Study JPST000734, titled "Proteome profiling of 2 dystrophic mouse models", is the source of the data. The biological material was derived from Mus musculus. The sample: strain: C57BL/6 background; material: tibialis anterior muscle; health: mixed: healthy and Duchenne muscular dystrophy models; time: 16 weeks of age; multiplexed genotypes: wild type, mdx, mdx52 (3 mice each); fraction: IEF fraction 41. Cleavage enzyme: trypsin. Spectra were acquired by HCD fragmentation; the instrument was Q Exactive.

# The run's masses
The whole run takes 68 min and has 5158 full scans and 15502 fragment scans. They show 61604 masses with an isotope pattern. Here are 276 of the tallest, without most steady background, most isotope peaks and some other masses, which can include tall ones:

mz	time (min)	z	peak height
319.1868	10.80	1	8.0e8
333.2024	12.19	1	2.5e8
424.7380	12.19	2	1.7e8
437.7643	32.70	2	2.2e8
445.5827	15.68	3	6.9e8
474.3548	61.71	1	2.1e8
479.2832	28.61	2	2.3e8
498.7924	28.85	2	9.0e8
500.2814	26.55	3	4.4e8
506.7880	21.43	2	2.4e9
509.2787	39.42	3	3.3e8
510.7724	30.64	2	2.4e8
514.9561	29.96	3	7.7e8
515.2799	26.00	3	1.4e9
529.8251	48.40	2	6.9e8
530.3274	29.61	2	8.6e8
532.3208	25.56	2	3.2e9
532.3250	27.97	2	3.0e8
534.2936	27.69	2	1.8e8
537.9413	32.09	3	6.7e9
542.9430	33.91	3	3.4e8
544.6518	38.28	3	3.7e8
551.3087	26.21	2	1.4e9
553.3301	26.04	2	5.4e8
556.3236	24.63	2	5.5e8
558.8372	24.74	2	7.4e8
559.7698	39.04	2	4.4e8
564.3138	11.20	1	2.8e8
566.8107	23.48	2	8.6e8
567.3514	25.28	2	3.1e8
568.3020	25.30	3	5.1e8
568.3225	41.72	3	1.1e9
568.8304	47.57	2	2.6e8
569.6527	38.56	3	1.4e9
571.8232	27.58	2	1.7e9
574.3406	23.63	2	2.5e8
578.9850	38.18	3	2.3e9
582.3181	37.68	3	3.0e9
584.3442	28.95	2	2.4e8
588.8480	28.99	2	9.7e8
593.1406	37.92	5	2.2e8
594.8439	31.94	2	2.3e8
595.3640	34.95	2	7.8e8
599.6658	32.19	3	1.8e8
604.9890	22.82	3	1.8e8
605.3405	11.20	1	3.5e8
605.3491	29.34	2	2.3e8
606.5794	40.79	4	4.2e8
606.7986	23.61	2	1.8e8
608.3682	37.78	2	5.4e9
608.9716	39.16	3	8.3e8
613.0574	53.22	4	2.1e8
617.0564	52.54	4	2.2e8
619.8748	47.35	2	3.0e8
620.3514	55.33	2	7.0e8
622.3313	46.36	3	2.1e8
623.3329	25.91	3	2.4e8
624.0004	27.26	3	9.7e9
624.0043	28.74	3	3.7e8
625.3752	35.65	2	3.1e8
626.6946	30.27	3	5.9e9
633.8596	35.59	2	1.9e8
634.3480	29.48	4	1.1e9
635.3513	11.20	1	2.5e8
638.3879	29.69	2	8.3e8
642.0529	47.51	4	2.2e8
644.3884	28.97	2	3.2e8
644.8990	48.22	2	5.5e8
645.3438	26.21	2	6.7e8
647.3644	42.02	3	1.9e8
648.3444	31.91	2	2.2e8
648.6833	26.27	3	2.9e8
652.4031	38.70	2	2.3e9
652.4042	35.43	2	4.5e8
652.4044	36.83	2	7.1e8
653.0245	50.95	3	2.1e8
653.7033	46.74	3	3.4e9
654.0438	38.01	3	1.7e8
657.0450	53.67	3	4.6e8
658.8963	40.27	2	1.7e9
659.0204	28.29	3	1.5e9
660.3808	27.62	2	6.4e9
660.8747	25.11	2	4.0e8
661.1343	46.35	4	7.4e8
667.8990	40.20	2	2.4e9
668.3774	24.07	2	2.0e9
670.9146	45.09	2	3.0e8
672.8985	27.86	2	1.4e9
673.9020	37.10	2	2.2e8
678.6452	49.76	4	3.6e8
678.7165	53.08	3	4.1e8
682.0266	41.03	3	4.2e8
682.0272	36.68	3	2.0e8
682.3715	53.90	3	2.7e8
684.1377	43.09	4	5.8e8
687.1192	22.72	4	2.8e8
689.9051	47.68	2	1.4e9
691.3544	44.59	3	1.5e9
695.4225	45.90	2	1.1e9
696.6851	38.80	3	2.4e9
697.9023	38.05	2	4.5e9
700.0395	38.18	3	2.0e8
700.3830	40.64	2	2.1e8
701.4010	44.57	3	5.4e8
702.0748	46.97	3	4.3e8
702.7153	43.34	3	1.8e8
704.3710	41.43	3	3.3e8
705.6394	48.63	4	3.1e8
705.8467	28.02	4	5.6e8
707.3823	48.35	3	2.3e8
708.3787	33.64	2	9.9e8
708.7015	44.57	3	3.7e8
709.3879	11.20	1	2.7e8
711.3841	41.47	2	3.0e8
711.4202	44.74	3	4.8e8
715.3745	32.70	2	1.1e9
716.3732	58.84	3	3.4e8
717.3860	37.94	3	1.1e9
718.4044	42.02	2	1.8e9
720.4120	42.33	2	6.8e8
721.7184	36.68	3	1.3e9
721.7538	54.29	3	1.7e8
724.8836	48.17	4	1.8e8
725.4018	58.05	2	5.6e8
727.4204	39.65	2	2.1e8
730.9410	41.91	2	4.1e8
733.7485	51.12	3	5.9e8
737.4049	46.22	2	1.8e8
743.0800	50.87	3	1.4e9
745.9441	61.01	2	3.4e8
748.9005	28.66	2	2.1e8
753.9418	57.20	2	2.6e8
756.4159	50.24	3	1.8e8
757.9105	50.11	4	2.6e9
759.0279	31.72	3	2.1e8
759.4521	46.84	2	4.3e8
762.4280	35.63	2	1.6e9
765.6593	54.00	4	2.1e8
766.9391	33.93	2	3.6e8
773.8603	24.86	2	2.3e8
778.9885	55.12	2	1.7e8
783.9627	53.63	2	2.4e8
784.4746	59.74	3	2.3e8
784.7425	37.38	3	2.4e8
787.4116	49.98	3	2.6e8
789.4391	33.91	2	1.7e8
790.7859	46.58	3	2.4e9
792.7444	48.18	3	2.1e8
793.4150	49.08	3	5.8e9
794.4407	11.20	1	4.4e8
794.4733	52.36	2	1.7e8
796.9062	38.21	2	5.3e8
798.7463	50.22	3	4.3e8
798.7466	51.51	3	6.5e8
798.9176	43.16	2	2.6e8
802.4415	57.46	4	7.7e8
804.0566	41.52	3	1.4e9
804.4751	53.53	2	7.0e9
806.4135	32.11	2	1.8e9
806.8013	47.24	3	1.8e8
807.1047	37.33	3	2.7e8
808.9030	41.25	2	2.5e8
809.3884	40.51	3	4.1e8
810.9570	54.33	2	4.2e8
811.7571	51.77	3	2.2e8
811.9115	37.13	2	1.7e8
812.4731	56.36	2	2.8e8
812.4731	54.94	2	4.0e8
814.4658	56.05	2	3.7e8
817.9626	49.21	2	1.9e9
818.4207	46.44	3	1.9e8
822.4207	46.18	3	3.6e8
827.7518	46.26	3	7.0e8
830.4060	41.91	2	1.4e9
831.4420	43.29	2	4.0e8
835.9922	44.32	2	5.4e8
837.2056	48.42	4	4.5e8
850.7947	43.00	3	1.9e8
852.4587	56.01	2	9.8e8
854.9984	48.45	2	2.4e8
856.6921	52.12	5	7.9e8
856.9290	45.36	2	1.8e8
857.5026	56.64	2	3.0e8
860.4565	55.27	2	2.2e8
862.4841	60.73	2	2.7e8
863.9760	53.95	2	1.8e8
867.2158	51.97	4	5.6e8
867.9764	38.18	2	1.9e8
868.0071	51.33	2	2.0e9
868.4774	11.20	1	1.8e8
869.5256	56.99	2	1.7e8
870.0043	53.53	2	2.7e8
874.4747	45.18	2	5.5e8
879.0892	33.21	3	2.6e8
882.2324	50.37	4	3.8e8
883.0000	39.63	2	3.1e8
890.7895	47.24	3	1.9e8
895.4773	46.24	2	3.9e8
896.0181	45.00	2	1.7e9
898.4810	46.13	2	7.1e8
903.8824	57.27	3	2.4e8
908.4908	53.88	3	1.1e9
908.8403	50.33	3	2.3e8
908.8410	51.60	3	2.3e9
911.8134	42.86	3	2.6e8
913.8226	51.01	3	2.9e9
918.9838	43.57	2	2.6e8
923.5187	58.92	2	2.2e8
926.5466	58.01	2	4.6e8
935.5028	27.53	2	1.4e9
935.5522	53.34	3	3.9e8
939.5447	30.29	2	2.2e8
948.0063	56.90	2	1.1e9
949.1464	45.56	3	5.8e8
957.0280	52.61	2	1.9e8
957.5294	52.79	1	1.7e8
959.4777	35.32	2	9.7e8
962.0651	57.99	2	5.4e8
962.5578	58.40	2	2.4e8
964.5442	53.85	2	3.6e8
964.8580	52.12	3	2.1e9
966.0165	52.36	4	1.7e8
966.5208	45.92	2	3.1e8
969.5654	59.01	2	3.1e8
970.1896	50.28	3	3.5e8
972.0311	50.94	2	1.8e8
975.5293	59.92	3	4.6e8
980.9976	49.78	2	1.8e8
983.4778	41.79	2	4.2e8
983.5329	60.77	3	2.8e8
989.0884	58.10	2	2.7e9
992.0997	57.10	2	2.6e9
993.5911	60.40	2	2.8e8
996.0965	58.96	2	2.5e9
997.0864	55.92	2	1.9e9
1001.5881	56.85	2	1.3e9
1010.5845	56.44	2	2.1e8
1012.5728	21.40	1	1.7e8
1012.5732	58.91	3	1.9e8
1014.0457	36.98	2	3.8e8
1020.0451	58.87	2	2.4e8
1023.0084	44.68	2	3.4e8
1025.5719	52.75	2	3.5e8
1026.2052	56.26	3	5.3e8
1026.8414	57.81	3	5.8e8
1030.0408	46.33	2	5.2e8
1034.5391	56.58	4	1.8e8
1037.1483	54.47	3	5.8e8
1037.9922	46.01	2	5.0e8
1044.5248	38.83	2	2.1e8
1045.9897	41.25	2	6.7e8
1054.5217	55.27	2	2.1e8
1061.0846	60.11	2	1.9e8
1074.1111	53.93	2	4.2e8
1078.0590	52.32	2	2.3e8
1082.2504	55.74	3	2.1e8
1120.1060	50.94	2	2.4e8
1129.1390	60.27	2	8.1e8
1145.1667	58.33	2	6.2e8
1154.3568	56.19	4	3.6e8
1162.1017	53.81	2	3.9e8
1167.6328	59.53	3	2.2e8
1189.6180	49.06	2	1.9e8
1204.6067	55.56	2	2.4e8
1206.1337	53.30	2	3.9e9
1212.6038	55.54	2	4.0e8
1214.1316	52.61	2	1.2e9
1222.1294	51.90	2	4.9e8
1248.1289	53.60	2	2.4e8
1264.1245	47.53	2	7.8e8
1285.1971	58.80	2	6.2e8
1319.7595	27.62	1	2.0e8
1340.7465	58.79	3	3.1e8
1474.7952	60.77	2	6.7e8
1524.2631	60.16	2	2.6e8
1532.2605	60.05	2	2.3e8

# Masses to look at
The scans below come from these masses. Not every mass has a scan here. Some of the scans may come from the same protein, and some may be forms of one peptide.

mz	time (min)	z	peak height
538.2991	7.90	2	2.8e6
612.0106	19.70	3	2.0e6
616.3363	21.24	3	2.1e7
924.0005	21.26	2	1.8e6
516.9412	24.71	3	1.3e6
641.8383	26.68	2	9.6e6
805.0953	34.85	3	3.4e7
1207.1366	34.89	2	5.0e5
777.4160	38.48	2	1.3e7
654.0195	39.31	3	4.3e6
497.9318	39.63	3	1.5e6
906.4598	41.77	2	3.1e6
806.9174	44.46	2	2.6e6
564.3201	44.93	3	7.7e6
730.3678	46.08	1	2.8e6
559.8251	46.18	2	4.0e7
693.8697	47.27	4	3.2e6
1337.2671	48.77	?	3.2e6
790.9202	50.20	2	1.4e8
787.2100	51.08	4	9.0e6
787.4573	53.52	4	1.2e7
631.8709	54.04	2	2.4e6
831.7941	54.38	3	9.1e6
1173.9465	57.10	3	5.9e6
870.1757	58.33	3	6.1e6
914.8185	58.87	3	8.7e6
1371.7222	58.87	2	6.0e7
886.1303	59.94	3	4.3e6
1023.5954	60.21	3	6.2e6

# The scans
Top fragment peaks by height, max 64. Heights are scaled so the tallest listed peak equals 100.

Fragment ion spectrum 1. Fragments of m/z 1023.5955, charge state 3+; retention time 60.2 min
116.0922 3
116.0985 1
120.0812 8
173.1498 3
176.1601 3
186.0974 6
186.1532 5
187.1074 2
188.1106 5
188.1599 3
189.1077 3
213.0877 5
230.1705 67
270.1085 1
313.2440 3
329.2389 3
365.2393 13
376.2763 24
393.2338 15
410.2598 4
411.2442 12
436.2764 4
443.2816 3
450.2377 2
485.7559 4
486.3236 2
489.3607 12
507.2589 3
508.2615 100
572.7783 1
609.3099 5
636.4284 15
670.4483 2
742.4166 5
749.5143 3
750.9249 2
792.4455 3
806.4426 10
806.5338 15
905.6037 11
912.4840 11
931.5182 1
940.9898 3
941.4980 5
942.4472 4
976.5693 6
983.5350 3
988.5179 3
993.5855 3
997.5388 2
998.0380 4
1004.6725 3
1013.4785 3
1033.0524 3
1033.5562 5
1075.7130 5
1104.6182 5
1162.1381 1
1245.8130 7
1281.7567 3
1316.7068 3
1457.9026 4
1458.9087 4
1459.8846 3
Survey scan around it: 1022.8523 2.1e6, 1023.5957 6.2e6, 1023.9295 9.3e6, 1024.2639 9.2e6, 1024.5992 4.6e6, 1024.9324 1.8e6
Best candidate: [+229.1629]-YN[+0.9840]TFGEALK[+229.1629]QPDGIAVVGIFLK[+229.1629]
Certainty: 0.99
What each peak is: F immonium (120.0812); internal PD (213.0877); whole tag (230.1705); internal PDG (270.1085); a1 (365.2393); y1 (376.2763); b1 (393.2338); internal K[+229.1629]Q (486.3236); y2 (489.3607); b2 (508.2615); b3 (609.3099); y3 (636.4284); internal ALK[+229.1629]Q (670.4483); b9++ (742.4166); y4 (749.5143); b10++ (806.4426); y5 (806.5338); y6 (905.6037); b12++ (912.4840); b13++ (940.9898); b13++ isotope (941.4980); b6 (942.4472); b14++ (997.5388); b14++ isotope (998.0380); y7 (1004.6725); b7 (1013.4785); b15++ (1033.0524); b15++ isotope (1033.5562); y8 (1075.7130); y10 (1245.8130); y12 (1457.9026); y12 isotope (1458.9087)

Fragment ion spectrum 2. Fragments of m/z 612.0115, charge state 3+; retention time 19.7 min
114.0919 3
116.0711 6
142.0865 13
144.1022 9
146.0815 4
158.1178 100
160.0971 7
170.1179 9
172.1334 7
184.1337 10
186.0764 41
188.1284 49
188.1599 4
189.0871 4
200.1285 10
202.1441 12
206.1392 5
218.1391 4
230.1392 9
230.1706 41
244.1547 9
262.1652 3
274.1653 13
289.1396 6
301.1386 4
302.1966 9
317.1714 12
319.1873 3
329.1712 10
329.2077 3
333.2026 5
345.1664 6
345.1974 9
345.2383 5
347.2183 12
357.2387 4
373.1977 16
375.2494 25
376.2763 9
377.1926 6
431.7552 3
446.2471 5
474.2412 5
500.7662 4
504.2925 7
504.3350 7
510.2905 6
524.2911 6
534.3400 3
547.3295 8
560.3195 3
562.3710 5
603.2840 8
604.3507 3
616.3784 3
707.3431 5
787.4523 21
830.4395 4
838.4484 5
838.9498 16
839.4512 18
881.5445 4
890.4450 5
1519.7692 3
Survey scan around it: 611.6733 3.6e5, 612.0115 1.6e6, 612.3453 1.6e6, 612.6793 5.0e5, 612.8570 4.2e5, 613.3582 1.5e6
Best candidate: [+229.1629]-DEESK[+229.1629]PGEQK[+229.1629]
Certainty: 0.90
What each peak is: whole tag (230.1706); y2-NH3++ (244.1547); b1 (345.1974); y1 (376.2763); a2 (446.2471); b2 (474.2412); y2 (504.3350); b5++ (524.2911); b3 (603.2840); y7++ (616.3784); y5 (787.4523)

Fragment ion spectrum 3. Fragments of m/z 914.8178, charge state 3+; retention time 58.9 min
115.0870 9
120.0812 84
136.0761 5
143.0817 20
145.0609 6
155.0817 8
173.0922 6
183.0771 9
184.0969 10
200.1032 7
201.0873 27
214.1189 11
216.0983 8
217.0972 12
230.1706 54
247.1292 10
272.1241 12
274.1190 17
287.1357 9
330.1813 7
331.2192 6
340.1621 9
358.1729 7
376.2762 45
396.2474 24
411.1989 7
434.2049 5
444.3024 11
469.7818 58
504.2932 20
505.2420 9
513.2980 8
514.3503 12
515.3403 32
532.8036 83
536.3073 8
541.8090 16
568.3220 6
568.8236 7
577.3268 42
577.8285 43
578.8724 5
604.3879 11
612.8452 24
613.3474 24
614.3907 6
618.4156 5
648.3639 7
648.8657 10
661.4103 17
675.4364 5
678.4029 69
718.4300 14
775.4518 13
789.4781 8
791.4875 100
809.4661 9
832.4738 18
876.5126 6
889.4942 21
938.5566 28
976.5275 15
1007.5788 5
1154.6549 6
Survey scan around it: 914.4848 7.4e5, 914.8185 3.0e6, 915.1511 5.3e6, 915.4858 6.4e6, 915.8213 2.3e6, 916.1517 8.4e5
Best candidate: [+229.1629]-TLAYLFSGAAAAAEAESGGGGGK[+100.0160]K[+229.1629]
Certainty: 0.90
What each peak is: internal AA-CO (115.0870); F immonium (120.0812); Y immonium (136.0761); internal AA (143.0817); internal SG (145.0609); internal AE-CO (173.0922); internal AE-H2O (183.0771); internal GAA (200.1032); internal AE (201.0873); internal AAA (214.1189); internal SGA (216.0983); whole tag (230.1706); internal AAE (272.1241); internal SGAA (287.1357); b1 (331.2192); y1 (376.2762); b2 (444.3024); b3 (515.3403); y2 (604.3879); y3 (661.4103); b4 (678.4029); y4 (718.4300); y5 (775.4518); b5 (791.4875); y6 (832.4738); y7 (889.4942); b6 (938.5566); y8 (976.5275); b7-H2O (1007.5788)

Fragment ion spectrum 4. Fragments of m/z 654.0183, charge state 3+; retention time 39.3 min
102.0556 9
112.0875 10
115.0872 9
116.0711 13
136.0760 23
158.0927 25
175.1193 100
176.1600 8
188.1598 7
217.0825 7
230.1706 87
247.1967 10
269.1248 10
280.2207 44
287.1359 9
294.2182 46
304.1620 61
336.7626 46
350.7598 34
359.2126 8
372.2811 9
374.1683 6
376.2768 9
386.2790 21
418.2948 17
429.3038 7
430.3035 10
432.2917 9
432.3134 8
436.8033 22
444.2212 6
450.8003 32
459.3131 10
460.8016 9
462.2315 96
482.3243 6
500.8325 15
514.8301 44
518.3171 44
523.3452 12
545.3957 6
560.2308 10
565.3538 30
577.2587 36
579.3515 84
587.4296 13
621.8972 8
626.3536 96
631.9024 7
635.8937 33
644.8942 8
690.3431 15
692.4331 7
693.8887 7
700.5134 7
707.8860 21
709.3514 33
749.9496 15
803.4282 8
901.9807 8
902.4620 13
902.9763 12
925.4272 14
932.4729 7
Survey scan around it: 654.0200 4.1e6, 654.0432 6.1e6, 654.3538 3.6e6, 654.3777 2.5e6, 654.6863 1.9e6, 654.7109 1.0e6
Best candidate: [+229.1629]-K[+229.1629]LYGDTDYLEER
Certainty: 0.99
What each peak is: E immonium (102.0556); R-NH3 immonium (112.0875); Y immonium (136.0760); y1-NH3 (158.0927); y1 (175.1193); whole tag (230.1706); y2-NH3 (287.1359); b1++ (294.2182); y2 (304.1620); b2++ (350.7598); b3++ (432.2917); b4++ (460.8016); b5++ (518.3171); b1 (587.4296); b7++ (626.3536); b2 (700.5134); b8++ (707.8860); y5 (709.3514); y7 (925.4272)
Another precursor seems to contribute: [+229.1629]-K[+229.1629]IAEQELLDASER, 3+, precursor 654.04. Ions: y4 (462.2315); y5 (577.2587); y6 (690.3431); y7 (803.4282); y8 (932.4729)

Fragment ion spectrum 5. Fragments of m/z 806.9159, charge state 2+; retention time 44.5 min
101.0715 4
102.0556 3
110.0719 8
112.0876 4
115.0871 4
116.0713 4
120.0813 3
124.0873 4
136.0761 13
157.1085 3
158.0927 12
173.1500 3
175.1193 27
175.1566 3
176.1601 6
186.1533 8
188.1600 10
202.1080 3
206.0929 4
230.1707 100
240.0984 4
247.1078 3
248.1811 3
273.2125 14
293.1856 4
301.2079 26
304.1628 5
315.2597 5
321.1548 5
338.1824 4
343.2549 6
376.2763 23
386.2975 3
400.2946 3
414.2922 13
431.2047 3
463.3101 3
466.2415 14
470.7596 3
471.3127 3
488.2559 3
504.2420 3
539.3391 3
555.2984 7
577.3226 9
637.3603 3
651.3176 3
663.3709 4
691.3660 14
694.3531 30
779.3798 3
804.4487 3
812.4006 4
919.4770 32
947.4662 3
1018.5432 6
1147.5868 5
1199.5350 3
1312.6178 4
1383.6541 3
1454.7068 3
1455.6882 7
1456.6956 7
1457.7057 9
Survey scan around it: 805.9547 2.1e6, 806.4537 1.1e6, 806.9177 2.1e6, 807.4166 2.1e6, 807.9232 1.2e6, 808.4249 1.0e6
Best candidate: [+229.1629]-AIM[+31.9898]NLDVEQYR
Certainty: 0.90
What each peak is: Q immonium (101.0715); E immonium (102.0556); R-NH3 immonium (112.0876); Y immonium (136.0761); y1-H2O (157.1085); y1-NH3 (158.0927); y1 (175.1193); whole tag (230.1707); a1 (273.2125); b1 (301.2079); y2-NH3 (321.1548); y2 (338.1824); a2 (386.2975); b2 (414.2922); y3 (466.2415); b3 (577.3226); a4 (663.3709); b4 (691.3660); y5 (694.3531); b5 (804.4487); b6 (919.4770); b7 (1018.5432); b8 (1147.5868); y9 (1199.5350); y10 (1312.6178)

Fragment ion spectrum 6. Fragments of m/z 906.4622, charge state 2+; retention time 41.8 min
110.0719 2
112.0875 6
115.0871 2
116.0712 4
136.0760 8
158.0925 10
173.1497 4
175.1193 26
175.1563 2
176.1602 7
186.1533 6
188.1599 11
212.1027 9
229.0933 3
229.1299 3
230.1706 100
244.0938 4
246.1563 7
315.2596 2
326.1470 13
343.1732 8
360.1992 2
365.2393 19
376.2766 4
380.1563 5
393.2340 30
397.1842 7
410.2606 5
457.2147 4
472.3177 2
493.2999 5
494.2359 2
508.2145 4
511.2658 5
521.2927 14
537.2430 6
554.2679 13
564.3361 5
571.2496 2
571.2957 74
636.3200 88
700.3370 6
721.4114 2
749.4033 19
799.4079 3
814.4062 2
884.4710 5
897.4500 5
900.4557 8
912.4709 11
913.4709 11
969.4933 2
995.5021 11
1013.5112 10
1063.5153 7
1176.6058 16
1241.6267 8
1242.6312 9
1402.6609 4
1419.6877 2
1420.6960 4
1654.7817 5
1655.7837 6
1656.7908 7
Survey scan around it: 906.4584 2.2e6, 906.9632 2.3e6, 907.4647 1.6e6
Best candidate: [+229.1629]-YQDLYTVEPNNAR
Certainty: 0.99
What each peak is: R-NH3 immonium (112.0875); Y immonium (136.0760); y1-NH3 (158.0925); y1 (175.1193); internal PN (212.1027); internal NN (229.0933); y2-NH3 (229.1299); whole tag (230.1706); internal QD (244.0938); y2 (246.1563); internal PNN (326.1470); y3-NH3 (343.1732); y3 (360.1992); a1 (365.2393); b1 (393.2340); internal PNNA (397.1842); y4-NH3 (457.2147); a2 (493.2999); b2 (521.2927); y5-NH3 (554.2679); y5 (571.2957); b3 (636.3200); y6 (700.3370); a4 (721.4114); b4 (749.4033); y7 (799.4079); a5 (884.4710); p-H2O++ (897.4500); y8 (900.4557); b5 (912.4709); b5 isotope (913.4709); b6-H2O (995.5021); b6 (1013.5112); y9 (1063.5153); y10 (1176.6058); b8 (1241.6267); b8 isotope (1242.6312); y12-NH3 (1402.6609); y12 (1419.6877); y12 isotope (1420.6960)

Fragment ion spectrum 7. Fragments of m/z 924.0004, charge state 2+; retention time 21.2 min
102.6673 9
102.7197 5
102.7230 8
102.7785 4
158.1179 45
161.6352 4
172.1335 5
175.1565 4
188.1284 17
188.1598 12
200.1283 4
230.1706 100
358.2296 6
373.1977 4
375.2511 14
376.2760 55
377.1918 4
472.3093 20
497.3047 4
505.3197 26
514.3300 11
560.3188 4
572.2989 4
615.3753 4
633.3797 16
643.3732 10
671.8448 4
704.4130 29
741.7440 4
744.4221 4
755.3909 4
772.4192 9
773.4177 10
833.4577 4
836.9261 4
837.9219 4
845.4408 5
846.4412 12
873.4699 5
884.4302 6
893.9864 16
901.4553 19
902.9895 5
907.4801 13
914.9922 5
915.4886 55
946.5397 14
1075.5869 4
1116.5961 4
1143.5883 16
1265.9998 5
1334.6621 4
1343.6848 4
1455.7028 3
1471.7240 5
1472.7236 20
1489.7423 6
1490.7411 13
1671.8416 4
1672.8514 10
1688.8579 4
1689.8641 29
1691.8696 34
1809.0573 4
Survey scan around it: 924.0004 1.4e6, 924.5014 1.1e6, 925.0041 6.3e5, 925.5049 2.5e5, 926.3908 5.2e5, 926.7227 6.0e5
Best candidate: [+229.1629]-QREEEIEAQEK[+229.1629]
Certainty: 0.99
What each peak is: whole tag (230.1706); b1 (358.2296); y1 (376.2760); b2-NH3 (497.3047); y2 (505.3197); b2 (514.3300); b7++ (572.2989); a3 (615.3753); y3 (633.3797); b3 (643.3732); b9++ (671.8448); y4 (704.4130); a4 (744.4221); b4-NH3 (755.3909); b4 (772.4192); y5 (833.4577); a5 (873.4699); b5-NH3 (884.4302); b5 (901.4553); p-H2O++ (914.9922); p-NH3++ (915.4886); y6 (946.5397); y7 (1075.5869); b7 (1143.5883); b10 (1471.7240)

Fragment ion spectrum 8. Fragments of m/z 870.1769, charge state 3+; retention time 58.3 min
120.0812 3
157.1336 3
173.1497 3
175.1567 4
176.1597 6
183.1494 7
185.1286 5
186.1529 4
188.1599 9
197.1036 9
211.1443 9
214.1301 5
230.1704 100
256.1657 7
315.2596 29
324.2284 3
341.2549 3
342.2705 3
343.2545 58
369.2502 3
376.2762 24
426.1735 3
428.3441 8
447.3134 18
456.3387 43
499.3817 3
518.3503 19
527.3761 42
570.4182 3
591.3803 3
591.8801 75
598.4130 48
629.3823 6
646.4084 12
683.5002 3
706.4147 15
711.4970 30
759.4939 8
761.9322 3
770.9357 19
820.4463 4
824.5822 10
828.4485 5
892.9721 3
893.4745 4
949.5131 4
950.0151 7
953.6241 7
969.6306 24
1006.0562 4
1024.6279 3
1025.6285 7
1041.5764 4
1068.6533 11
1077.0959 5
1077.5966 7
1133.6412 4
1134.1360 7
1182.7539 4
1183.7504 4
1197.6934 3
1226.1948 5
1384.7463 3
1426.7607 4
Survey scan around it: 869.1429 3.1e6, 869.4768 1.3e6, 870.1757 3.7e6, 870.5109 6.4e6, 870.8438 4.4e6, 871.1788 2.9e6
Best candidate: [+229.1629]-LLAALLEDEGGN[+0.9840]GRPLLQAAK[+229.1629]
Certainty: 0.99
What each peak is: internal LA-CO (157.1336); internal PL-CO (183.1494); internal LA (185.1286); internal PL (211.1443); internal GR (214.1301); whole tag (230.1704); internal LAA (256.1657); a1 (315.2596); internal PLL (324.2284); b1 (343.2545); internal LAAL (369.2502); y1 (376.2762); a2 (428.3441); y2 (447.3134); b2 (456.3387); a3 (499.3817); y3 (518.3503); b3 (527.3761); a4 (570.4182); y9++ (591.8801); b4 (598.4130); y4-NH3 (629.3823); y4 (646.4084); a5 (683.5002); y12++ (706.4147); b5 (711.4970); y5 (759.4939); y13-H2O++ (761.9322); y13++ (770.9357); b14++ (820.4463); b6 (824.5822); y14++ (828.4485); y15++ (892.9721); y15++ isotope (893.4745); y16++ (949.5131); y16++ isotope (950.0151); b7 (953.6241); y7 (969.6306); y17++ (1006.0562); y18++ (1041.5764); b8 (1068.6533); y19++ (1077.0959); y19++ isotope (1077.5966); y20++ (1133.6412); y20++ isotope (1134.1360); y9 (1182.7539); y9 isotope (1183.7504); b9 (1197.6934); b12 (1426.7607)

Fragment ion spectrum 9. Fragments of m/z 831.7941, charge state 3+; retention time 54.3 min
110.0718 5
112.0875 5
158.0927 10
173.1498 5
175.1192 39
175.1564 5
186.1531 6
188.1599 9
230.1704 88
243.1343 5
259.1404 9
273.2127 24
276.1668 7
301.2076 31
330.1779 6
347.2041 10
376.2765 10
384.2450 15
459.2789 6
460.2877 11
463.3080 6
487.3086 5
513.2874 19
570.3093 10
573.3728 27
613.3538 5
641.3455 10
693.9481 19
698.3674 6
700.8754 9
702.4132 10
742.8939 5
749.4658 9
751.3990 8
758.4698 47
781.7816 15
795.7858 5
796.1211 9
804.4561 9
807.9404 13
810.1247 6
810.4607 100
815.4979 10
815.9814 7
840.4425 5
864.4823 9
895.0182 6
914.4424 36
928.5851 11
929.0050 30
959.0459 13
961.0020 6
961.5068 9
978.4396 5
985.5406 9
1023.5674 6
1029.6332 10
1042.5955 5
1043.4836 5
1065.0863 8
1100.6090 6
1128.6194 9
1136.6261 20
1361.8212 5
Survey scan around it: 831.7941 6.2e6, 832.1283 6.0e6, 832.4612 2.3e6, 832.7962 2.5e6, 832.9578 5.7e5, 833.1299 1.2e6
Best candidate: [+229.1629]-AM[+15.9949]EGAGTDEK[+229.1629]TLIEILATR
Certainty: 0.99
What each peak is: R-NH3 immonium (112.0875); y1-NH3 (158.0927); y1 (175.1192); whole tag (230.1704); y2-NH3 (259.1404); a1 (273.2127); y2 (276.1668); b1 (301.2076); y3-NH3 (330.1779); y3 (347.2041); b2-CH4SO (384.2450); y4 (460.2877); b3-CH4SO (513.2874); b4-CH4SO (570.3093); y5 (573.3728); b5-CH4SO (641.3455); y10++ (693.9481); b6-CH4SO (698.3674); y6 (702.4132); y11-H2O++ (749.4658); y11++ (758.4698); p-CH4SO+++ (810.4607); y7 (815.4979); y12++ (815.9814); y14++ (895.0182); b8-CH4SO (914.4424); y8 (928.5851); y16++ (959.0459); b14++ (961.0020); b14++ isotope (961.5068); b8 (978.4396); y17++ (1023.5674); y9 (1029.6332); b9-CH4SO (1043.4836); b16-H2O++ (1065.0863); b17-H2O++ (1100.6090)

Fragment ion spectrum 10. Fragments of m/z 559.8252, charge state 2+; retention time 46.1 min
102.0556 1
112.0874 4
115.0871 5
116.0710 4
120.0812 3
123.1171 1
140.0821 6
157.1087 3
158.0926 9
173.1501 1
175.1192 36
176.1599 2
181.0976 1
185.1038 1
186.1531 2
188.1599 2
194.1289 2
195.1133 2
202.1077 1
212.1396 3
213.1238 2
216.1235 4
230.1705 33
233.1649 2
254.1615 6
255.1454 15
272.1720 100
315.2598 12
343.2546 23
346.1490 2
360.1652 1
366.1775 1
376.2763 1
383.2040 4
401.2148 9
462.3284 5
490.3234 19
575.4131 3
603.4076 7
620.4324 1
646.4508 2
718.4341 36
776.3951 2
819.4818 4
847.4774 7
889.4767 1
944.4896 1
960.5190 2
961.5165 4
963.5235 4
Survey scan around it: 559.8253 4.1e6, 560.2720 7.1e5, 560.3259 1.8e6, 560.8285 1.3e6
Best candidate: [+229.1629]-LFIDEPR
Certainty: 0.99
What each peak is: E immonium (102.0556); R-NH3 immonium (112.0874); F immonium (120.0812); y1-H2O (157.1087); y1-NH3 (158.0926); y1 (175.1192); whole tag (230.1705); y2-H2O (254.1615); y2-NH3 (255.1454); y2 (272.1720); a1 (315.2598); b1 (343.2546); y3-H2O (383.2040); y3 (401.2148); a2 (462.3284); b2 (490.3234); a3 (575.4131); b3 (603.4076); b4 (718.4341); y6 (776.3951); a5 (819.4818); b5 (847.4774)

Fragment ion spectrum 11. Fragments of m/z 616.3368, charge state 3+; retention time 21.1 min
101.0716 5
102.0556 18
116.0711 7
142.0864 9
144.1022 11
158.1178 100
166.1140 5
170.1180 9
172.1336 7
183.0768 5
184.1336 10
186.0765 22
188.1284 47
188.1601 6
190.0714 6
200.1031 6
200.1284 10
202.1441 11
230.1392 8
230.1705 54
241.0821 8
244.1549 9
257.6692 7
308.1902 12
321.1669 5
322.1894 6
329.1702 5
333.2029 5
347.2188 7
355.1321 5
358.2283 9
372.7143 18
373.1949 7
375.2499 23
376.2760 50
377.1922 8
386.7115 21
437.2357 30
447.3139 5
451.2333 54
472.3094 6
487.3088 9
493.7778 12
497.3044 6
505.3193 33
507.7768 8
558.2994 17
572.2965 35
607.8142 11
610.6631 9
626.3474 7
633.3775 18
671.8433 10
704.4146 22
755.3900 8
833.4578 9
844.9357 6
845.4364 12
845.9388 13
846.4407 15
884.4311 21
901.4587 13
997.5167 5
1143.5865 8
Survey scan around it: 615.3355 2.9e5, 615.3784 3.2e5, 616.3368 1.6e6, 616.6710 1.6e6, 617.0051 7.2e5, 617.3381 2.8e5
The same neutral mass as scan 7, in a different charge state and at about the same time. Shared peaks include scan 7's b7, b7++, b9++, y1, y2, y3, y4 and y5.
Best candidate: [+229.1629]-QREEEIEAQEK[+229.1629]
Certainty: 0.99
What each peak is: Q immonium (101.0716); E immonium (102.0556); internal AQ (200.1031); whole tag (230.1705); y2-H2O++ (244.1549); b2++ (257.6692); y3-H2O++ (308.1902); b3++ (322.1894); b1 (358.2283); y1 (376.2760); b4++ (386.7115); b5++ (451.2333); y2-H2O (487.3088); b2-NH3 (497.3044); y2 (505.3193); b6++ (507.7768); b7++ (572.2965); b8++ (607.8142); p-NH3+++ (610.6631); b3-NH3 (626.3474); y3 (633.3775); b9++ (671.8433); y4 (704.4146); b4-NH3 (755.3900); y5 (833.4578); b5-NH3 (884.4311); b5 (901.4587); b6-NH3 (997.5167); b7 (1143.5865)

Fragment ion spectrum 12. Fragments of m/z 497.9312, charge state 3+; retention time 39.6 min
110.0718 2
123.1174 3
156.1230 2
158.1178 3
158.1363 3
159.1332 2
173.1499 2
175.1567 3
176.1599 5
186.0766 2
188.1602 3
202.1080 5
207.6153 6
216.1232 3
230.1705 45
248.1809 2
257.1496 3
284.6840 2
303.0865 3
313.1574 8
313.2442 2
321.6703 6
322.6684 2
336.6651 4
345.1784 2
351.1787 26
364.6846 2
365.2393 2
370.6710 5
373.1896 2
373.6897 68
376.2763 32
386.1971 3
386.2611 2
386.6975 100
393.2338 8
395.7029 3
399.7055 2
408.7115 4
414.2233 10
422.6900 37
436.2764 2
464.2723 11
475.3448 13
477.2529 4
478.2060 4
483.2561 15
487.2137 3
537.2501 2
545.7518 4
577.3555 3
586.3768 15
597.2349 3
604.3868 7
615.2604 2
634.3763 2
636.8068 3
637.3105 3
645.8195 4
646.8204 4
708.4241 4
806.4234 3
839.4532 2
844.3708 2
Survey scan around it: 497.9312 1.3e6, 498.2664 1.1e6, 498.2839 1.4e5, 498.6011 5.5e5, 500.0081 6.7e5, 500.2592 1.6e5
Best candidate: [+229.1629]-YALTGDEVK[+229.1629] and a calcium ion in place of two protons (+37.947 Da), position not fixed by the fragments
Certainty: 0.90
What each peak is: whole tag (230.1705); y3-NH3++ (313.1574); y3++ (321.6703); a1 (365.2393); y4-NH3++ (370.6710); y1 (376.2763); b1 (393.2338); a2 (436.2764); b2 (464.2723); y2 (475.3448); b3 (577.3555)

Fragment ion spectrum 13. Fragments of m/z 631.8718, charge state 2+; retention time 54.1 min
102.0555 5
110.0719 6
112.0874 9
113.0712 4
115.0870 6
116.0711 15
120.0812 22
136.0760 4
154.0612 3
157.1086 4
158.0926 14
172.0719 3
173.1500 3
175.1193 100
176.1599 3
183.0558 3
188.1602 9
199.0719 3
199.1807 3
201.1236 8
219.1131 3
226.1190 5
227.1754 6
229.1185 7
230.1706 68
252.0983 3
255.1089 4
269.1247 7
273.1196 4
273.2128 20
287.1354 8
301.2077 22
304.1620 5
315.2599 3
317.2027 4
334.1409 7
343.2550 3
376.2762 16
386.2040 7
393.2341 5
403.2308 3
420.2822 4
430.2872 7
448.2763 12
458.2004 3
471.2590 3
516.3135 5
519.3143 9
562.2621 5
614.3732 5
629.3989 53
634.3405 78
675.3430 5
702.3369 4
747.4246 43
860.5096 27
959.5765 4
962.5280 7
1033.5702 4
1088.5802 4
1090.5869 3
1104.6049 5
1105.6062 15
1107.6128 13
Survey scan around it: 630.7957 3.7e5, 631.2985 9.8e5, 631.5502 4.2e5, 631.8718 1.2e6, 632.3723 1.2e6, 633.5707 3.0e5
Best candidate: [+229.1629]-AFADLLVER
Certainty: 0.99
What each peak is: E immonium (102.0555); R-NH3 immonium (112.0874); F immonium (120.0812); y1-H2O (157.1086); y1-NH3 (158.0926); y1 (175.1193); internal LL-CO (199.1807); internal DL-CO (201.1236); internal FA (219.1131); internal LL (227.1754); internal DL (229.1185); whole tag (230.1706); a1 (273.2128); y2-NH3 (287.1354); b1 (301.2077); y2 (304.1620); internal FAD (334.1409); y3-NH3 (386.2040); y3 (403.2308); a2 (420.2822); b2 (448.2763); y4 (516.3135); b3 (519.3143); y5 (629.3989); b4 (634.3405); b5 (747.4246); b6 (860.5096); b7 (959.5765); y8 (962.5280)

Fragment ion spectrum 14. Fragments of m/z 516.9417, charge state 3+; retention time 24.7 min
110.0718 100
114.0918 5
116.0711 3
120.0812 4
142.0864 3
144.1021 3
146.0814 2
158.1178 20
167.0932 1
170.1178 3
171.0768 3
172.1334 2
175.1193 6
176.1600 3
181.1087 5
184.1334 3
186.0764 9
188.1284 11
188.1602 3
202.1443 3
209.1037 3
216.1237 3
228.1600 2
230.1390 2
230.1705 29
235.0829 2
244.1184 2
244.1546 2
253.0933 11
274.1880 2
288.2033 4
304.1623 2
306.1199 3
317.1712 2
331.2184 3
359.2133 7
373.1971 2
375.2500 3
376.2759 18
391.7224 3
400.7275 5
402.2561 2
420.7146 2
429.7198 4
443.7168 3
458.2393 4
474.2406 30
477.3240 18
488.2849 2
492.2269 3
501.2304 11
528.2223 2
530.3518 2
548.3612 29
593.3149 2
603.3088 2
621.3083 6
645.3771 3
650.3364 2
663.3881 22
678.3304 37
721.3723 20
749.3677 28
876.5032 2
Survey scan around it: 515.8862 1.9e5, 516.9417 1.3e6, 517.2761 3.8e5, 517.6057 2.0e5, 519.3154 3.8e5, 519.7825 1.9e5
Best candidate: [+229.1629]-EDFGAHDATK[+229.1629]
Certainty: 0.99
What each peak is: H immonium (110.0718); F immonium (120.0812); internal AH-CO (181.1087); internal AH (209.1037); whole tag (230.1705); internal HD (253.0933); a1 (331.2184); b1 (359.2133); y1 (376.2759); y5-H2O++ (391.7224); y5++ (400.7275); b6++ (443.7168); b2 (474.2406); y2 (477.3240); b7-H2O++ (492.2269); b7++ (501.2304); y3-H2O (530.3518); y3 (548.3612); a3 (593.3149); b3 (621.3083); y4-H2O (645.3771); a4 (650.3364); y4 (663.3881); b4 (678.3304); a5 (721.3723); b5 (749.3677)

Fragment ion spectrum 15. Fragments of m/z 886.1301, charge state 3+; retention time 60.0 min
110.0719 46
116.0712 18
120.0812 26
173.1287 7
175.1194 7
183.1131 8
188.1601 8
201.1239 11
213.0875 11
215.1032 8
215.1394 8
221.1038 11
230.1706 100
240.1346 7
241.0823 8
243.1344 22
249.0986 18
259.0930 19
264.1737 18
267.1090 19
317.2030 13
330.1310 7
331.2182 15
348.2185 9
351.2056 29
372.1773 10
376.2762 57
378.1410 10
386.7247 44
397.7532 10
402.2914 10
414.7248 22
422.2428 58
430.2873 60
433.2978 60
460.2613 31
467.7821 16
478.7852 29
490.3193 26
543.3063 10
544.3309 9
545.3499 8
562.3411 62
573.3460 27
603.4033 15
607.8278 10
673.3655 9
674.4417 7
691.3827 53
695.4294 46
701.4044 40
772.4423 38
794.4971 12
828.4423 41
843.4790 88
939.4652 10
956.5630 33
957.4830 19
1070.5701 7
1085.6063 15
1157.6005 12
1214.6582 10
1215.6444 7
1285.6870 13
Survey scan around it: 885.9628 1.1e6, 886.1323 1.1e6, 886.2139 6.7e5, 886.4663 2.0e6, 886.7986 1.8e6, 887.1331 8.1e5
Best candidate: [+229.1629]-SE[+14.0157]LQAALEEAE[+14.0157]ASLEHEEGK[+229.1629]
Certainty: 0.85
Other possibilities: none of these 0.15
What each peak is: H immonium (110.0719); internal SL-CO (173.1287); internal SL-H2O (183.1131); internal SL (201.1239); internal AE[+14.0157] (215.1032); internal LE-CO (215.1394); whole tag (230.1706); internal EE-H2O (241.0823); internal LE (243.1344); internal EH-H2O (249.0986); internal EE (259.0930); internal EH (267.1090); b1 (317.2030); internal EEA (330.1310); internal LEE (372.1773); y1 (376.2762); y5++ (414.7248); y2 (433.2978); b2 (460.2613); y3-H2O (544.3309); a3 (545.3499); y3 (562.3411); b3 (573.3460); y4 (691.3827); b4 (701.4044); b5 (772.4423); y5 (828.4423); b6 (843.4790); b7 (956.5630); y6 (957.4830); y7 (1070.5701); b8 (1085.6063); y8 (1157.6005); b9 (1214.6582); b10 (1285.6870)

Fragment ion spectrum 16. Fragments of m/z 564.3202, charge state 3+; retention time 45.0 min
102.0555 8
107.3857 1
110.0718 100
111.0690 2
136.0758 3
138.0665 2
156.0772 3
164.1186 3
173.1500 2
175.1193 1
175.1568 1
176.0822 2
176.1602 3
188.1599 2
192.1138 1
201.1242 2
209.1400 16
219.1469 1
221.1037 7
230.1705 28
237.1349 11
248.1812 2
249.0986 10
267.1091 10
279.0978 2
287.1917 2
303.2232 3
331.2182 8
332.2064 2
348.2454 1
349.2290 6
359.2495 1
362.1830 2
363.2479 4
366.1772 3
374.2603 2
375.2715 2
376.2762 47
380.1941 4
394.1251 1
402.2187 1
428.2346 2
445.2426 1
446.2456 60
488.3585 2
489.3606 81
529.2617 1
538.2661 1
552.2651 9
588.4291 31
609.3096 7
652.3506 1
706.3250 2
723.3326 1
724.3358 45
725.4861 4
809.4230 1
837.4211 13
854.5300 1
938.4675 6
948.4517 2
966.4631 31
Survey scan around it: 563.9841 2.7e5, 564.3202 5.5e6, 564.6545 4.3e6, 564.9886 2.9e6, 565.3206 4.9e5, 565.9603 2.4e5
Best candidate: [+229.1629]-TN[+0.9840]YDIEHVIK[+229.1629]
Certainty: 0.99
What each peak is: E immonium (102.0555); H immonium (110.0718); Y immonium (136.0758); internal HV-CO (209.1400); whole tag (230.1705); internal HV (237.1349); internal EH-H2O (249.0986); internal EH (267.1091); internal N[+0.9840]Y (279.0978); a1 (303.2232); b1 (331.2182); y1-NH3 (359.2495); internal IEH-H2O (362.1830); y4++ (363.2479); internal EHV (366.1772); y1 (376.2762); internal IEH (380.1941); internal N[+0.9840]YD (394.1251); b2-H2O (428.2346); b2 (446.2456); y2 (489.3606); b7++ (552.2651); y3 (588.4291); b3 (609.3096); b4-H2O (706.3250); b4 (724.3358); y4 (725.4861); a5 (809.4230); b5 (837.4211); y5 (854.5300); a6 (938.4675); b6-H2O (948.4517); b6 (966.4631)

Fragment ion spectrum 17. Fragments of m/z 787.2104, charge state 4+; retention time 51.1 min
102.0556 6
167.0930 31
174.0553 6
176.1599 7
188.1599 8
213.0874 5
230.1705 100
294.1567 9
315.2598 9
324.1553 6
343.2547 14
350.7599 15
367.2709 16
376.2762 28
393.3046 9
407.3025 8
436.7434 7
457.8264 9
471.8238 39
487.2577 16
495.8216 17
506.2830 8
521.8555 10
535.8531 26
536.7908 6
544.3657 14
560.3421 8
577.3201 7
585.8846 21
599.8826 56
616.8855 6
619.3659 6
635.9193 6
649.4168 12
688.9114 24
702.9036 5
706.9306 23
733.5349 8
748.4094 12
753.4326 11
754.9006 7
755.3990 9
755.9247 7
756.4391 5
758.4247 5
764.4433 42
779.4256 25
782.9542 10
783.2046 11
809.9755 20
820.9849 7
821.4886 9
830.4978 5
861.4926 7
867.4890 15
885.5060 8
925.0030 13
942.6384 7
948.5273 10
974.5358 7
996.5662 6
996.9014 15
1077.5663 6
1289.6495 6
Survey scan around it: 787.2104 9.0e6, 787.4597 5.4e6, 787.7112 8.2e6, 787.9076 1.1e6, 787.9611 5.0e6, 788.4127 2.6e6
Best candidate: [+229.1629]-IK[+229.1629]LEQQVDDLEGSLEQEK[+229.1629]K[+229.1629]
Certainty: 0.99
What each peak is: E immonium (102.0556); whole tag (230.1705); a1 (315.2598); b1 (343.2547); b2++ (350.7599); y2++ (367.2709); y1 (376.2762); b3++ (407.3025); b4++ (471.8238); y4++ (495.8216); b5++ (535.8531); y5++ (560.3421); b6++ (599.8826); y6++ (616.8855); b7++ (649.4168); y8++ (688.9114); b8++ (706.9306); y2 (733.5349); y9++ (753.4326); b9-NH3++ (755.9247); b9++ (764.4433); p-NH3++++ (782.9542); p-NH3++++ isotope (783.2046); y10++ (809.9755); b10++ (820.9849); b10++ isotope (821.4886); y11++ (867.4890); b11++ (885.5060); y12++ (925.0030); b4 (942.6384); b13-H2O++ (948.5273); y13++ (974.5358)

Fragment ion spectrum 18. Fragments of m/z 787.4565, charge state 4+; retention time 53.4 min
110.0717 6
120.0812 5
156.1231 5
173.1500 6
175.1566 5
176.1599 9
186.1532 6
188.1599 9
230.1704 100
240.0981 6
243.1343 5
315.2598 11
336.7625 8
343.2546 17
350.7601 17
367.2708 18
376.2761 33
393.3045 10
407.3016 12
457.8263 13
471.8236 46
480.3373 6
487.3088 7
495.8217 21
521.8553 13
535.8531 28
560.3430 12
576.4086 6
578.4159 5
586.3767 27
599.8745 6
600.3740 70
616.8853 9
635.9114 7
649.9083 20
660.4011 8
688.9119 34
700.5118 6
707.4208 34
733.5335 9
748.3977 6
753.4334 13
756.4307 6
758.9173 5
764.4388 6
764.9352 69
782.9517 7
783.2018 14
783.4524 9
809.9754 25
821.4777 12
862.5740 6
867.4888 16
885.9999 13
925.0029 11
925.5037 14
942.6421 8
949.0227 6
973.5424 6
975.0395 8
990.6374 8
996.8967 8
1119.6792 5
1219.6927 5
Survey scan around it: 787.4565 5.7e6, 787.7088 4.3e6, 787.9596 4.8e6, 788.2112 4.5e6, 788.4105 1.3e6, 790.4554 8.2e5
Against scan 17, the neutral mass is about 0.98 Da heavier. Recurring here: that scan's y4++, y5++, y6++, y8++, y9++, y10++, y11++ and y12++. Shifted by that mass, divided by the ion's charge: that scan's b6++ to 600.3740, b7++ to 649.9083, b8++ to 707.4208, b9++ to 764.9352, b10++ to 821.4777.
Best candidate: [+229.1629]-IK[+229.1629]LEQQ[+0.9840]VDDLEGSLEQEK[+229.1629]K[+229.1629]
Certainty: 0.95
What each peak is: whole tag (230.1704); internal LE (243.1343); a1 (315.2598); b1 (343.2546); b2++ (350.7601); y2++ (367.2708); y1 (376.2761); b3++ (407.3016); b4++ (471.8236); y4-NH3++ (487.3088); y4++ (495.8217); b5++ (535.8531); y5++ (560.3430); b6++ (600.3740); y6++ (616.8853); b7++ (649.9083); y7++ (660.4011); y8++ (688.9119); b2 (700.5118); b8++ (707.4208); y2 (733.5335); y9++ (753.4334); b9++ (764.9352); p-H2O++++ (782.9517); p-NH3++++ (783.2018); p-NH3++++ isotope (783.4524); y10++ (809.9754); b10++ (821.4777); y3 (862.5740); y11++ (867.4888); b11++ (885.9999); y12++ (925.0029); y12++ isotope (925.5037); b4 (942.6421); b13-H2O++ (949.0227); y4 (990.6374); y5 (1119.6792)

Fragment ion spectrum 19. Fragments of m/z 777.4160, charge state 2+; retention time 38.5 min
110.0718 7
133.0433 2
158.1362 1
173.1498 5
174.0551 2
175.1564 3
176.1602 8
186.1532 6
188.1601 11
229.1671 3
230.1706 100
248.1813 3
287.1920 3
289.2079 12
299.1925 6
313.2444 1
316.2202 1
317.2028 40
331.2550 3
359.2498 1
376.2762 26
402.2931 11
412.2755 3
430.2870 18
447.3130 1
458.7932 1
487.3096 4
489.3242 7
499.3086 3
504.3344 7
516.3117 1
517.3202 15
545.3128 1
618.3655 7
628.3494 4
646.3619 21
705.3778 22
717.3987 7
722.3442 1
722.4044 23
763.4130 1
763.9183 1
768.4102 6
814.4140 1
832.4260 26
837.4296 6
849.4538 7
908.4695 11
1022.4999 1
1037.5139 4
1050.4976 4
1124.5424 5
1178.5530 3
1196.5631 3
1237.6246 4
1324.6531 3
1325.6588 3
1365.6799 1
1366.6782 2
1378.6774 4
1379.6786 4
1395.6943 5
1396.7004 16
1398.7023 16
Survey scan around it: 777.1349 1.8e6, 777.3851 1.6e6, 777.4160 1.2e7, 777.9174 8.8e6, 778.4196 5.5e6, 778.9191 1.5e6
Best candidate: [+229.1629]-SLSEADW[+31.9898]QK[+229.1629]
Certainty: 0.90
What each peak is: whole tag (230.1706); a1 (289.2079); b1 (317.2028); y1-NH3 (359.2498); y1 (376.2762); a2 (402.2931); b2-H2O (412.2755); b2 (430.2870); y2-NH3 (487.3096); a3 (489.3242); b3-H2O (499.3086); y2 (504.3344); b3 (517.3202); a4 (618.3655); b4-H2O (628.3494); b4 (646.3619); y3-NH3 (705.3778); b5 (717.3987); y3 (722.4044); p-H2O++ (768.4102); b6-H2O (814.4140); b6 (832.4260); y4 (837.4296); y5 (908.4695); a7 (1022.4999); y6 (1037.5139); b7 (1050.4976); y7 (1124.5424); b8 (1178.5530); y8 (1237.6246)

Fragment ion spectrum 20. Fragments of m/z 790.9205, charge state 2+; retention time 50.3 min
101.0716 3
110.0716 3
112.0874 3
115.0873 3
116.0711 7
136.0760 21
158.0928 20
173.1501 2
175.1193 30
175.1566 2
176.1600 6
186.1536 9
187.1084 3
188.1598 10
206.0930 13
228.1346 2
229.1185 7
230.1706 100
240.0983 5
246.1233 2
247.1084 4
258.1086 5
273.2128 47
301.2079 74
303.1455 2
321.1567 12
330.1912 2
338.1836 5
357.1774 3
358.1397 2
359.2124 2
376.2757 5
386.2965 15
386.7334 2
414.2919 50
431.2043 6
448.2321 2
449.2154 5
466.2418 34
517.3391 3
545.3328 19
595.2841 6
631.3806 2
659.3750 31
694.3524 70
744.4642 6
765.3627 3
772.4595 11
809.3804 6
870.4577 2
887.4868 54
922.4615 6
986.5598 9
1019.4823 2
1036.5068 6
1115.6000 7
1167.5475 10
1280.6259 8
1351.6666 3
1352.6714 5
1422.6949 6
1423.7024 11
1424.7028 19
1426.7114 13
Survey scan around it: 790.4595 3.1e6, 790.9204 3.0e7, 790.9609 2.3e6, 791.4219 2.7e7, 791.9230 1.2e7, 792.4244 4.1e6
Relative to scan 5, this peptide measures about 31.99 Da lighter. The peaks in common include scan 5's b1, b2, y1, y2, y3 and y5. Shifted by that mass: that scan's b3 to 545.3328, b4 to 659.3750, b5 to 772.4595, b6 to 887.4868, b7 to 986.5598.
Best candidate: [+229.1629]-AIMNLDVEQYR
Certainty: 0.99
What each peak is: Q immonium (101.0716); R-NH3 immonium (112.0874); Y immonium (136.0760); y1-NH3 (158.0928); y1 (175.1193); internal NL (228.1346); internal LD (229.1185); whole tag (230.1706); internal EQ-H2O (240.0983); internal EQ (258.1086); a1 (273.2128); b1 (301.2079); y2-NH3 (321.1567); y2 (338.1836); internal VEQ (357.1774); a2 (386.2965); b2 (414.2919); y3-H2O (448.2321); y3-NH3 (449.2154); y3 (466.2418); a3 (517.3391); b3 (545.3328); y4 (595.2841); a4 (631.3806); b4 (659.3750); y5 (694.3524); a5 (744.4642); b5 (772.4595); y6 (809.3804); b6-NH3 (870.4577); b6 (887.4868); y7 (922.4615); b7 (986.5598); y8-NH3 (1019.4823); y8 (1036.5068); b8 (1115.6000); y9 (1167.5475); y10 (1280.6259)

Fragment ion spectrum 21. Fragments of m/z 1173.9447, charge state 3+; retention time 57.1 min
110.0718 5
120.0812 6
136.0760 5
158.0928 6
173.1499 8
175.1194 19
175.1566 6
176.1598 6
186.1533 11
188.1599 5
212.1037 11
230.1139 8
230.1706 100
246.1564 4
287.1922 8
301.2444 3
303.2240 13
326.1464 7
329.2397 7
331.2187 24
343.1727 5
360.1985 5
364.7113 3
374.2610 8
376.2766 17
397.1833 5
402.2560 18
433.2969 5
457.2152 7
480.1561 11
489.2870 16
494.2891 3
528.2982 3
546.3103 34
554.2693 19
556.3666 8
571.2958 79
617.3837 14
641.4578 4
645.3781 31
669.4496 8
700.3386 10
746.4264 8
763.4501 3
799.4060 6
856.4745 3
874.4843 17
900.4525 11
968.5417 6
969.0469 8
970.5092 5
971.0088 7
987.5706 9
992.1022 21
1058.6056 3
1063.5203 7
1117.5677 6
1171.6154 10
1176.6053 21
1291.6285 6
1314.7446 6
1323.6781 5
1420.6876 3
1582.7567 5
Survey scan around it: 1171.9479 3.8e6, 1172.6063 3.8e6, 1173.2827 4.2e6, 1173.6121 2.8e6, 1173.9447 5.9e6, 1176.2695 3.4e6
Best candidate: [+229.1629]-TASGVTQLADIYEK[+229.1629]YQDLYTVEPNNAR at M+2
Certainty: 0.95
What each peak is: Y immonium (136.0760); y1-NH3 (158.0928); y1 (175.1194); internal PN (212.1037); internal TQ (230.1139); whole tag (230.1706); y2 (246.1564); a1 (303.2240); internal PNN (326.1464); b1 (331.2187); y3-NH3 (343.1727); y3 (360.1985); a2 (374.2610); internal PNNA (397.1833); b2 (402.2560); y4-NH3 (457.2152); b3 (489.2870); b4-H2O (528.2982); b4 (546.3103); y5-NH3 (554.2693); y5 (571.2958); a5 (617.3837); b5 (645.3781); y6 (700.3386); b6 (746.4264); y7 (799.4060); b7-H2O (856.4745); b7 (874.4843); y8 (900.4525); b14++ (968.5417); b14++ isotope (969.0469); y14++ (970.5092); y14++ isotope (971.0088); b8 (987.5706); b9 (1058.6056); y9 (1063.5203); b17++ (1171.6154); y10 (1176.6053); y11 (1291.6285); y13 (1582.7567)

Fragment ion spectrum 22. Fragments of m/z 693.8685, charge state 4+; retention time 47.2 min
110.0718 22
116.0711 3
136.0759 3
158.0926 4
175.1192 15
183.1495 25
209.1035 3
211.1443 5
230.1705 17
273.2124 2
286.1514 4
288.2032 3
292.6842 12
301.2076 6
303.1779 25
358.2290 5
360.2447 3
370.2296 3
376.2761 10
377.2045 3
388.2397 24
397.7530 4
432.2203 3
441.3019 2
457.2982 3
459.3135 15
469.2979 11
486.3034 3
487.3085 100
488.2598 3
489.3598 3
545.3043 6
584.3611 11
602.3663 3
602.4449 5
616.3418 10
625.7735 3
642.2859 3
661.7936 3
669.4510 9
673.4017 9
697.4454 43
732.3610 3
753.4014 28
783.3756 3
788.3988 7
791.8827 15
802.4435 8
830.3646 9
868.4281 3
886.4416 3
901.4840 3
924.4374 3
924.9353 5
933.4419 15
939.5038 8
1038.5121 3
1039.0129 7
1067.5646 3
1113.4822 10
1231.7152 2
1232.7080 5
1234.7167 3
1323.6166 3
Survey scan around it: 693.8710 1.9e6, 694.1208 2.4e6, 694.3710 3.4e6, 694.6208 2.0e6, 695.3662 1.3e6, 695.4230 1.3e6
Best candidate: [+229.1629]-ASVPIPIPADSRDNELN[+0.9840]HAIEQR
Certainty: 0.98
What each peak is: H immonium (110.0718); y1-NH3 (158.0926); y1 (175.1192); internal PI-CO (183.1495); internal HA (209.1035); internal PI (211.1443); whole tag (230.1705); a1 (273.2124); y2-NH3 (286.1514); b1 (301.2076); y2 (303.1779); a2 (360.2447); b2-H2O (370.2296); y6++ (377.2045); b2 (388.2397); y3 (432.2203); a3 (459.3135); b3-H2O (469.2979); b3 (487.3085); y4 (545.3043); b4 (584.3611); y5 (616.3418); internal PADSRD (642.2859); a5 (669.4510); b5 (697.4454); y6 (753.4014); y13-NH3++ (783.3756); y13++ (791.8827); y7 (868.4281); y16-H2O++ (924.4374); y16-NH3++ (924.9353); y16++ (933.4419); y18++ (1038.5121); y18++ isotope (1039.0129)

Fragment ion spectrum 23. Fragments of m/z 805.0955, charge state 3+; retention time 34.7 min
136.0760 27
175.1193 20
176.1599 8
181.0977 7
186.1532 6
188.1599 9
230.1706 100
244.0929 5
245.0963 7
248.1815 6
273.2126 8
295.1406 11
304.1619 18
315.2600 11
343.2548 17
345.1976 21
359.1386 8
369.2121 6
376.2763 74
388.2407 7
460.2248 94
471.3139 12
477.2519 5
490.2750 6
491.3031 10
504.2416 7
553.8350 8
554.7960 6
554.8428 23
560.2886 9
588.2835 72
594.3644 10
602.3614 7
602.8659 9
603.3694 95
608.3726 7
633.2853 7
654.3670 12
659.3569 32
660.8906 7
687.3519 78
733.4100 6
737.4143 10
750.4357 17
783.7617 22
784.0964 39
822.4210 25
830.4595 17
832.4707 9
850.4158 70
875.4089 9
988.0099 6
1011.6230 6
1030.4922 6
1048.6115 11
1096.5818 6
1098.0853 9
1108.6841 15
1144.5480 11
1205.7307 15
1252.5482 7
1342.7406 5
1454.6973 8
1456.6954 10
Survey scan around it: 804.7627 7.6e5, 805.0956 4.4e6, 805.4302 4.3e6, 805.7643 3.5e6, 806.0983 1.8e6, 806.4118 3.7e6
Best candidate: [+229.1629]-DDQVYPM[+15.9949]NPPK[+229.1629]YDK[+229.1629]
Certainty: 0.99
What each peak is: Y immonium (136.0760); whole tag (230.1706); internal DQ (244.0929); internal PM[+15.9949] (245.0963); b1 (345.1976); internal PM[+15.9949]N (359.1386); y1 (376.2763); b2 (460.2248); y2 (491.3031); y5++ (554.8428); a3 (560.2886); b3 (588.2835); y6-H2O++ (594.3644); y6++ (603.3694); y3 (654.3670); a4 (659.3569); b4 (687.3519); internal PK[+229.1629]YD (733.4100); p-CH4SO+++ (783.7617); p-CH4SO+++ isotope (784.0964); a5 (822.4210); internal PPK[+229.1629]YD (830.4595); b5 (850.4158); y4 (1011.6230); y5 (1108.6841); b8-CH4SO (1144.5480); y6 (1205.7307)

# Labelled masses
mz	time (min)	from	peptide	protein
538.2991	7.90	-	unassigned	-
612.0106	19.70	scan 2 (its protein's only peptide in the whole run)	[+229.1629]-DEESK[+229.1629]PGEQK[+229.1629]	Alpk3 (rests on one peptide)
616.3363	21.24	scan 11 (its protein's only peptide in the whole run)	[+229.1629]-QREEEIEAQEK[+229.1629]	Dnajc8 (rests on one peptide)
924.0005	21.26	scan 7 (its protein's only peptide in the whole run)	[+229.1629]-QREEEIEAQEK[+229.1629]	Dnajc8 (rests on one peptide)
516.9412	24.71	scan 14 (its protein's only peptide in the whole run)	[+229.1629]-EDFGAHDATK[+229.1629]	Pign (rests on one peptide)
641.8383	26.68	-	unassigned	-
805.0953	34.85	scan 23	[+229.1629]-DDQVYPM[+15.9949]NPPK[+229.1629]YDK[+229.1629]	Myh1
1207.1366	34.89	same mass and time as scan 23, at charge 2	[+229.1629]-DDQVYPM[+15.9949]NPPK[+229.1629]YDK[+229.1629]	Myh1
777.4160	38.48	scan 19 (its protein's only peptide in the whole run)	[+229.1629]-SLSEADW[+31.9898]QK[+229.1629]	Msrb2 (rests on one peptide)
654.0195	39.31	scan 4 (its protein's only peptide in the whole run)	[+229.1629]-K[+229.1629]LYGDTDYLEER	Ctps1 (rests on one peptide)
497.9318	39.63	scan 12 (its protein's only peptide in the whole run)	[+229.1629]-YALTGDEVK[+229.1629] + a calcium ion in place of two protons (+37.947 Da) (site open)	Rps4x (rests on one peptide)
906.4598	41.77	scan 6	[+229.1629]-YQDLYTVEPNNAR	Cacna2d1
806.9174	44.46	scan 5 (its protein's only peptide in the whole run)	[+229.1629]-AIM[+31.9898]NLDVEQYR	Gpd2 (rests on one peptide)
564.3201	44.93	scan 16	[+229.1629]-TN[+0.9840]YDIEHVIK[+229.1629]	Anxa6
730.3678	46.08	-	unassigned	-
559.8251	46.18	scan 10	[+229.1629]-LFIDEPR	Aars1
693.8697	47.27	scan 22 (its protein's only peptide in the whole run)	[+229.1629]-ASVPIPIPADSRDNELN[+0.9840]HAIEQR	Mypn (rests on one peptide)
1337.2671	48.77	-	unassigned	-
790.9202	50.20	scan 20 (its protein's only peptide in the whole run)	[+229.1629]-AIMNLDVEQYR	Gpd2 (rests on one peptide)
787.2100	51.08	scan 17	[+229.1629]-IK[+229.1629]LEQQVDDLEGSLEQEK[+229.1629]K[+229.1629]	Myh1 (or a close relative)
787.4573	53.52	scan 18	[+229.1629]-IK[+229.1629]LEQQ[+0.9840]VDDLEGSLEQEK[+229.1629]K[+229.1629]	Myh1 (or a close relative)
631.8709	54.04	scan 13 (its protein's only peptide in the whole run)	[+229.1629]-AFADLLVER	Ttc28 (rests on one peptide)
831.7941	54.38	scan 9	[+229.1629]-AM[+15.9949]EGAGTDEK[+229.1629]TLIEILATR	Anxa6
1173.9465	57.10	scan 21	[+229.1629]-TASGVTQLADIYEK[+229.1629]YQDLYTVEPNNAR at M+2	Cacna2d1
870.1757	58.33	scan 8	[+229.1629]-LLAALLEDEGGN[+0.9840]GRPLLQAAK[+229.1629]	Tln1
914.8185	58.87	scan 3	[+229.1629]-TLAYLFSGAAAAAEAESGGGGGK[+100.0160]K[+229.1629]	Myh1
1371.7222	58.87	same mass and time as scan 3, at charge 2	[+229.1629]-TLAYLFSGAAAAAEAESGGGGGK[+100.0160]K[+229.1629]	Myh1
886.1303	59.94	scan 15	[+229.1629]-SE[+14.0157]LQAALEEAE[+14.0157]ASLEHEEGK[+229.1629]	Myh1
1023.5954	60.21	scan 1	[+229.1629]-YN[+0.9840]TFGEALK[+229.1629]QPDGIAVVGIFLK[+229.1629]	Ca3

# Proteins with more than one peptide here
- Scans 3, 15, 17, 18 and 23: 4 peptides of Myosin-1 (Myh1, Q5SX40). These scans cover residues 74-87, 619-642, 1032-1050 and 1545-1564 of its 1942 residues. 1 of the peptides could also come from a close relative.
- Scans 6 and 21: 2 peptides of Voltage-dependent calcium channel subunit alpha-2/delta-1 (Cacna2d1, O08532). These scans cover residues 50-76 of its 1103 residues.
- Scans 9 and 16: 2 peptides of Annexin A6 (Anxa6, P14824). These scans cover residues 447-465 and 570-579 of its 673 residues.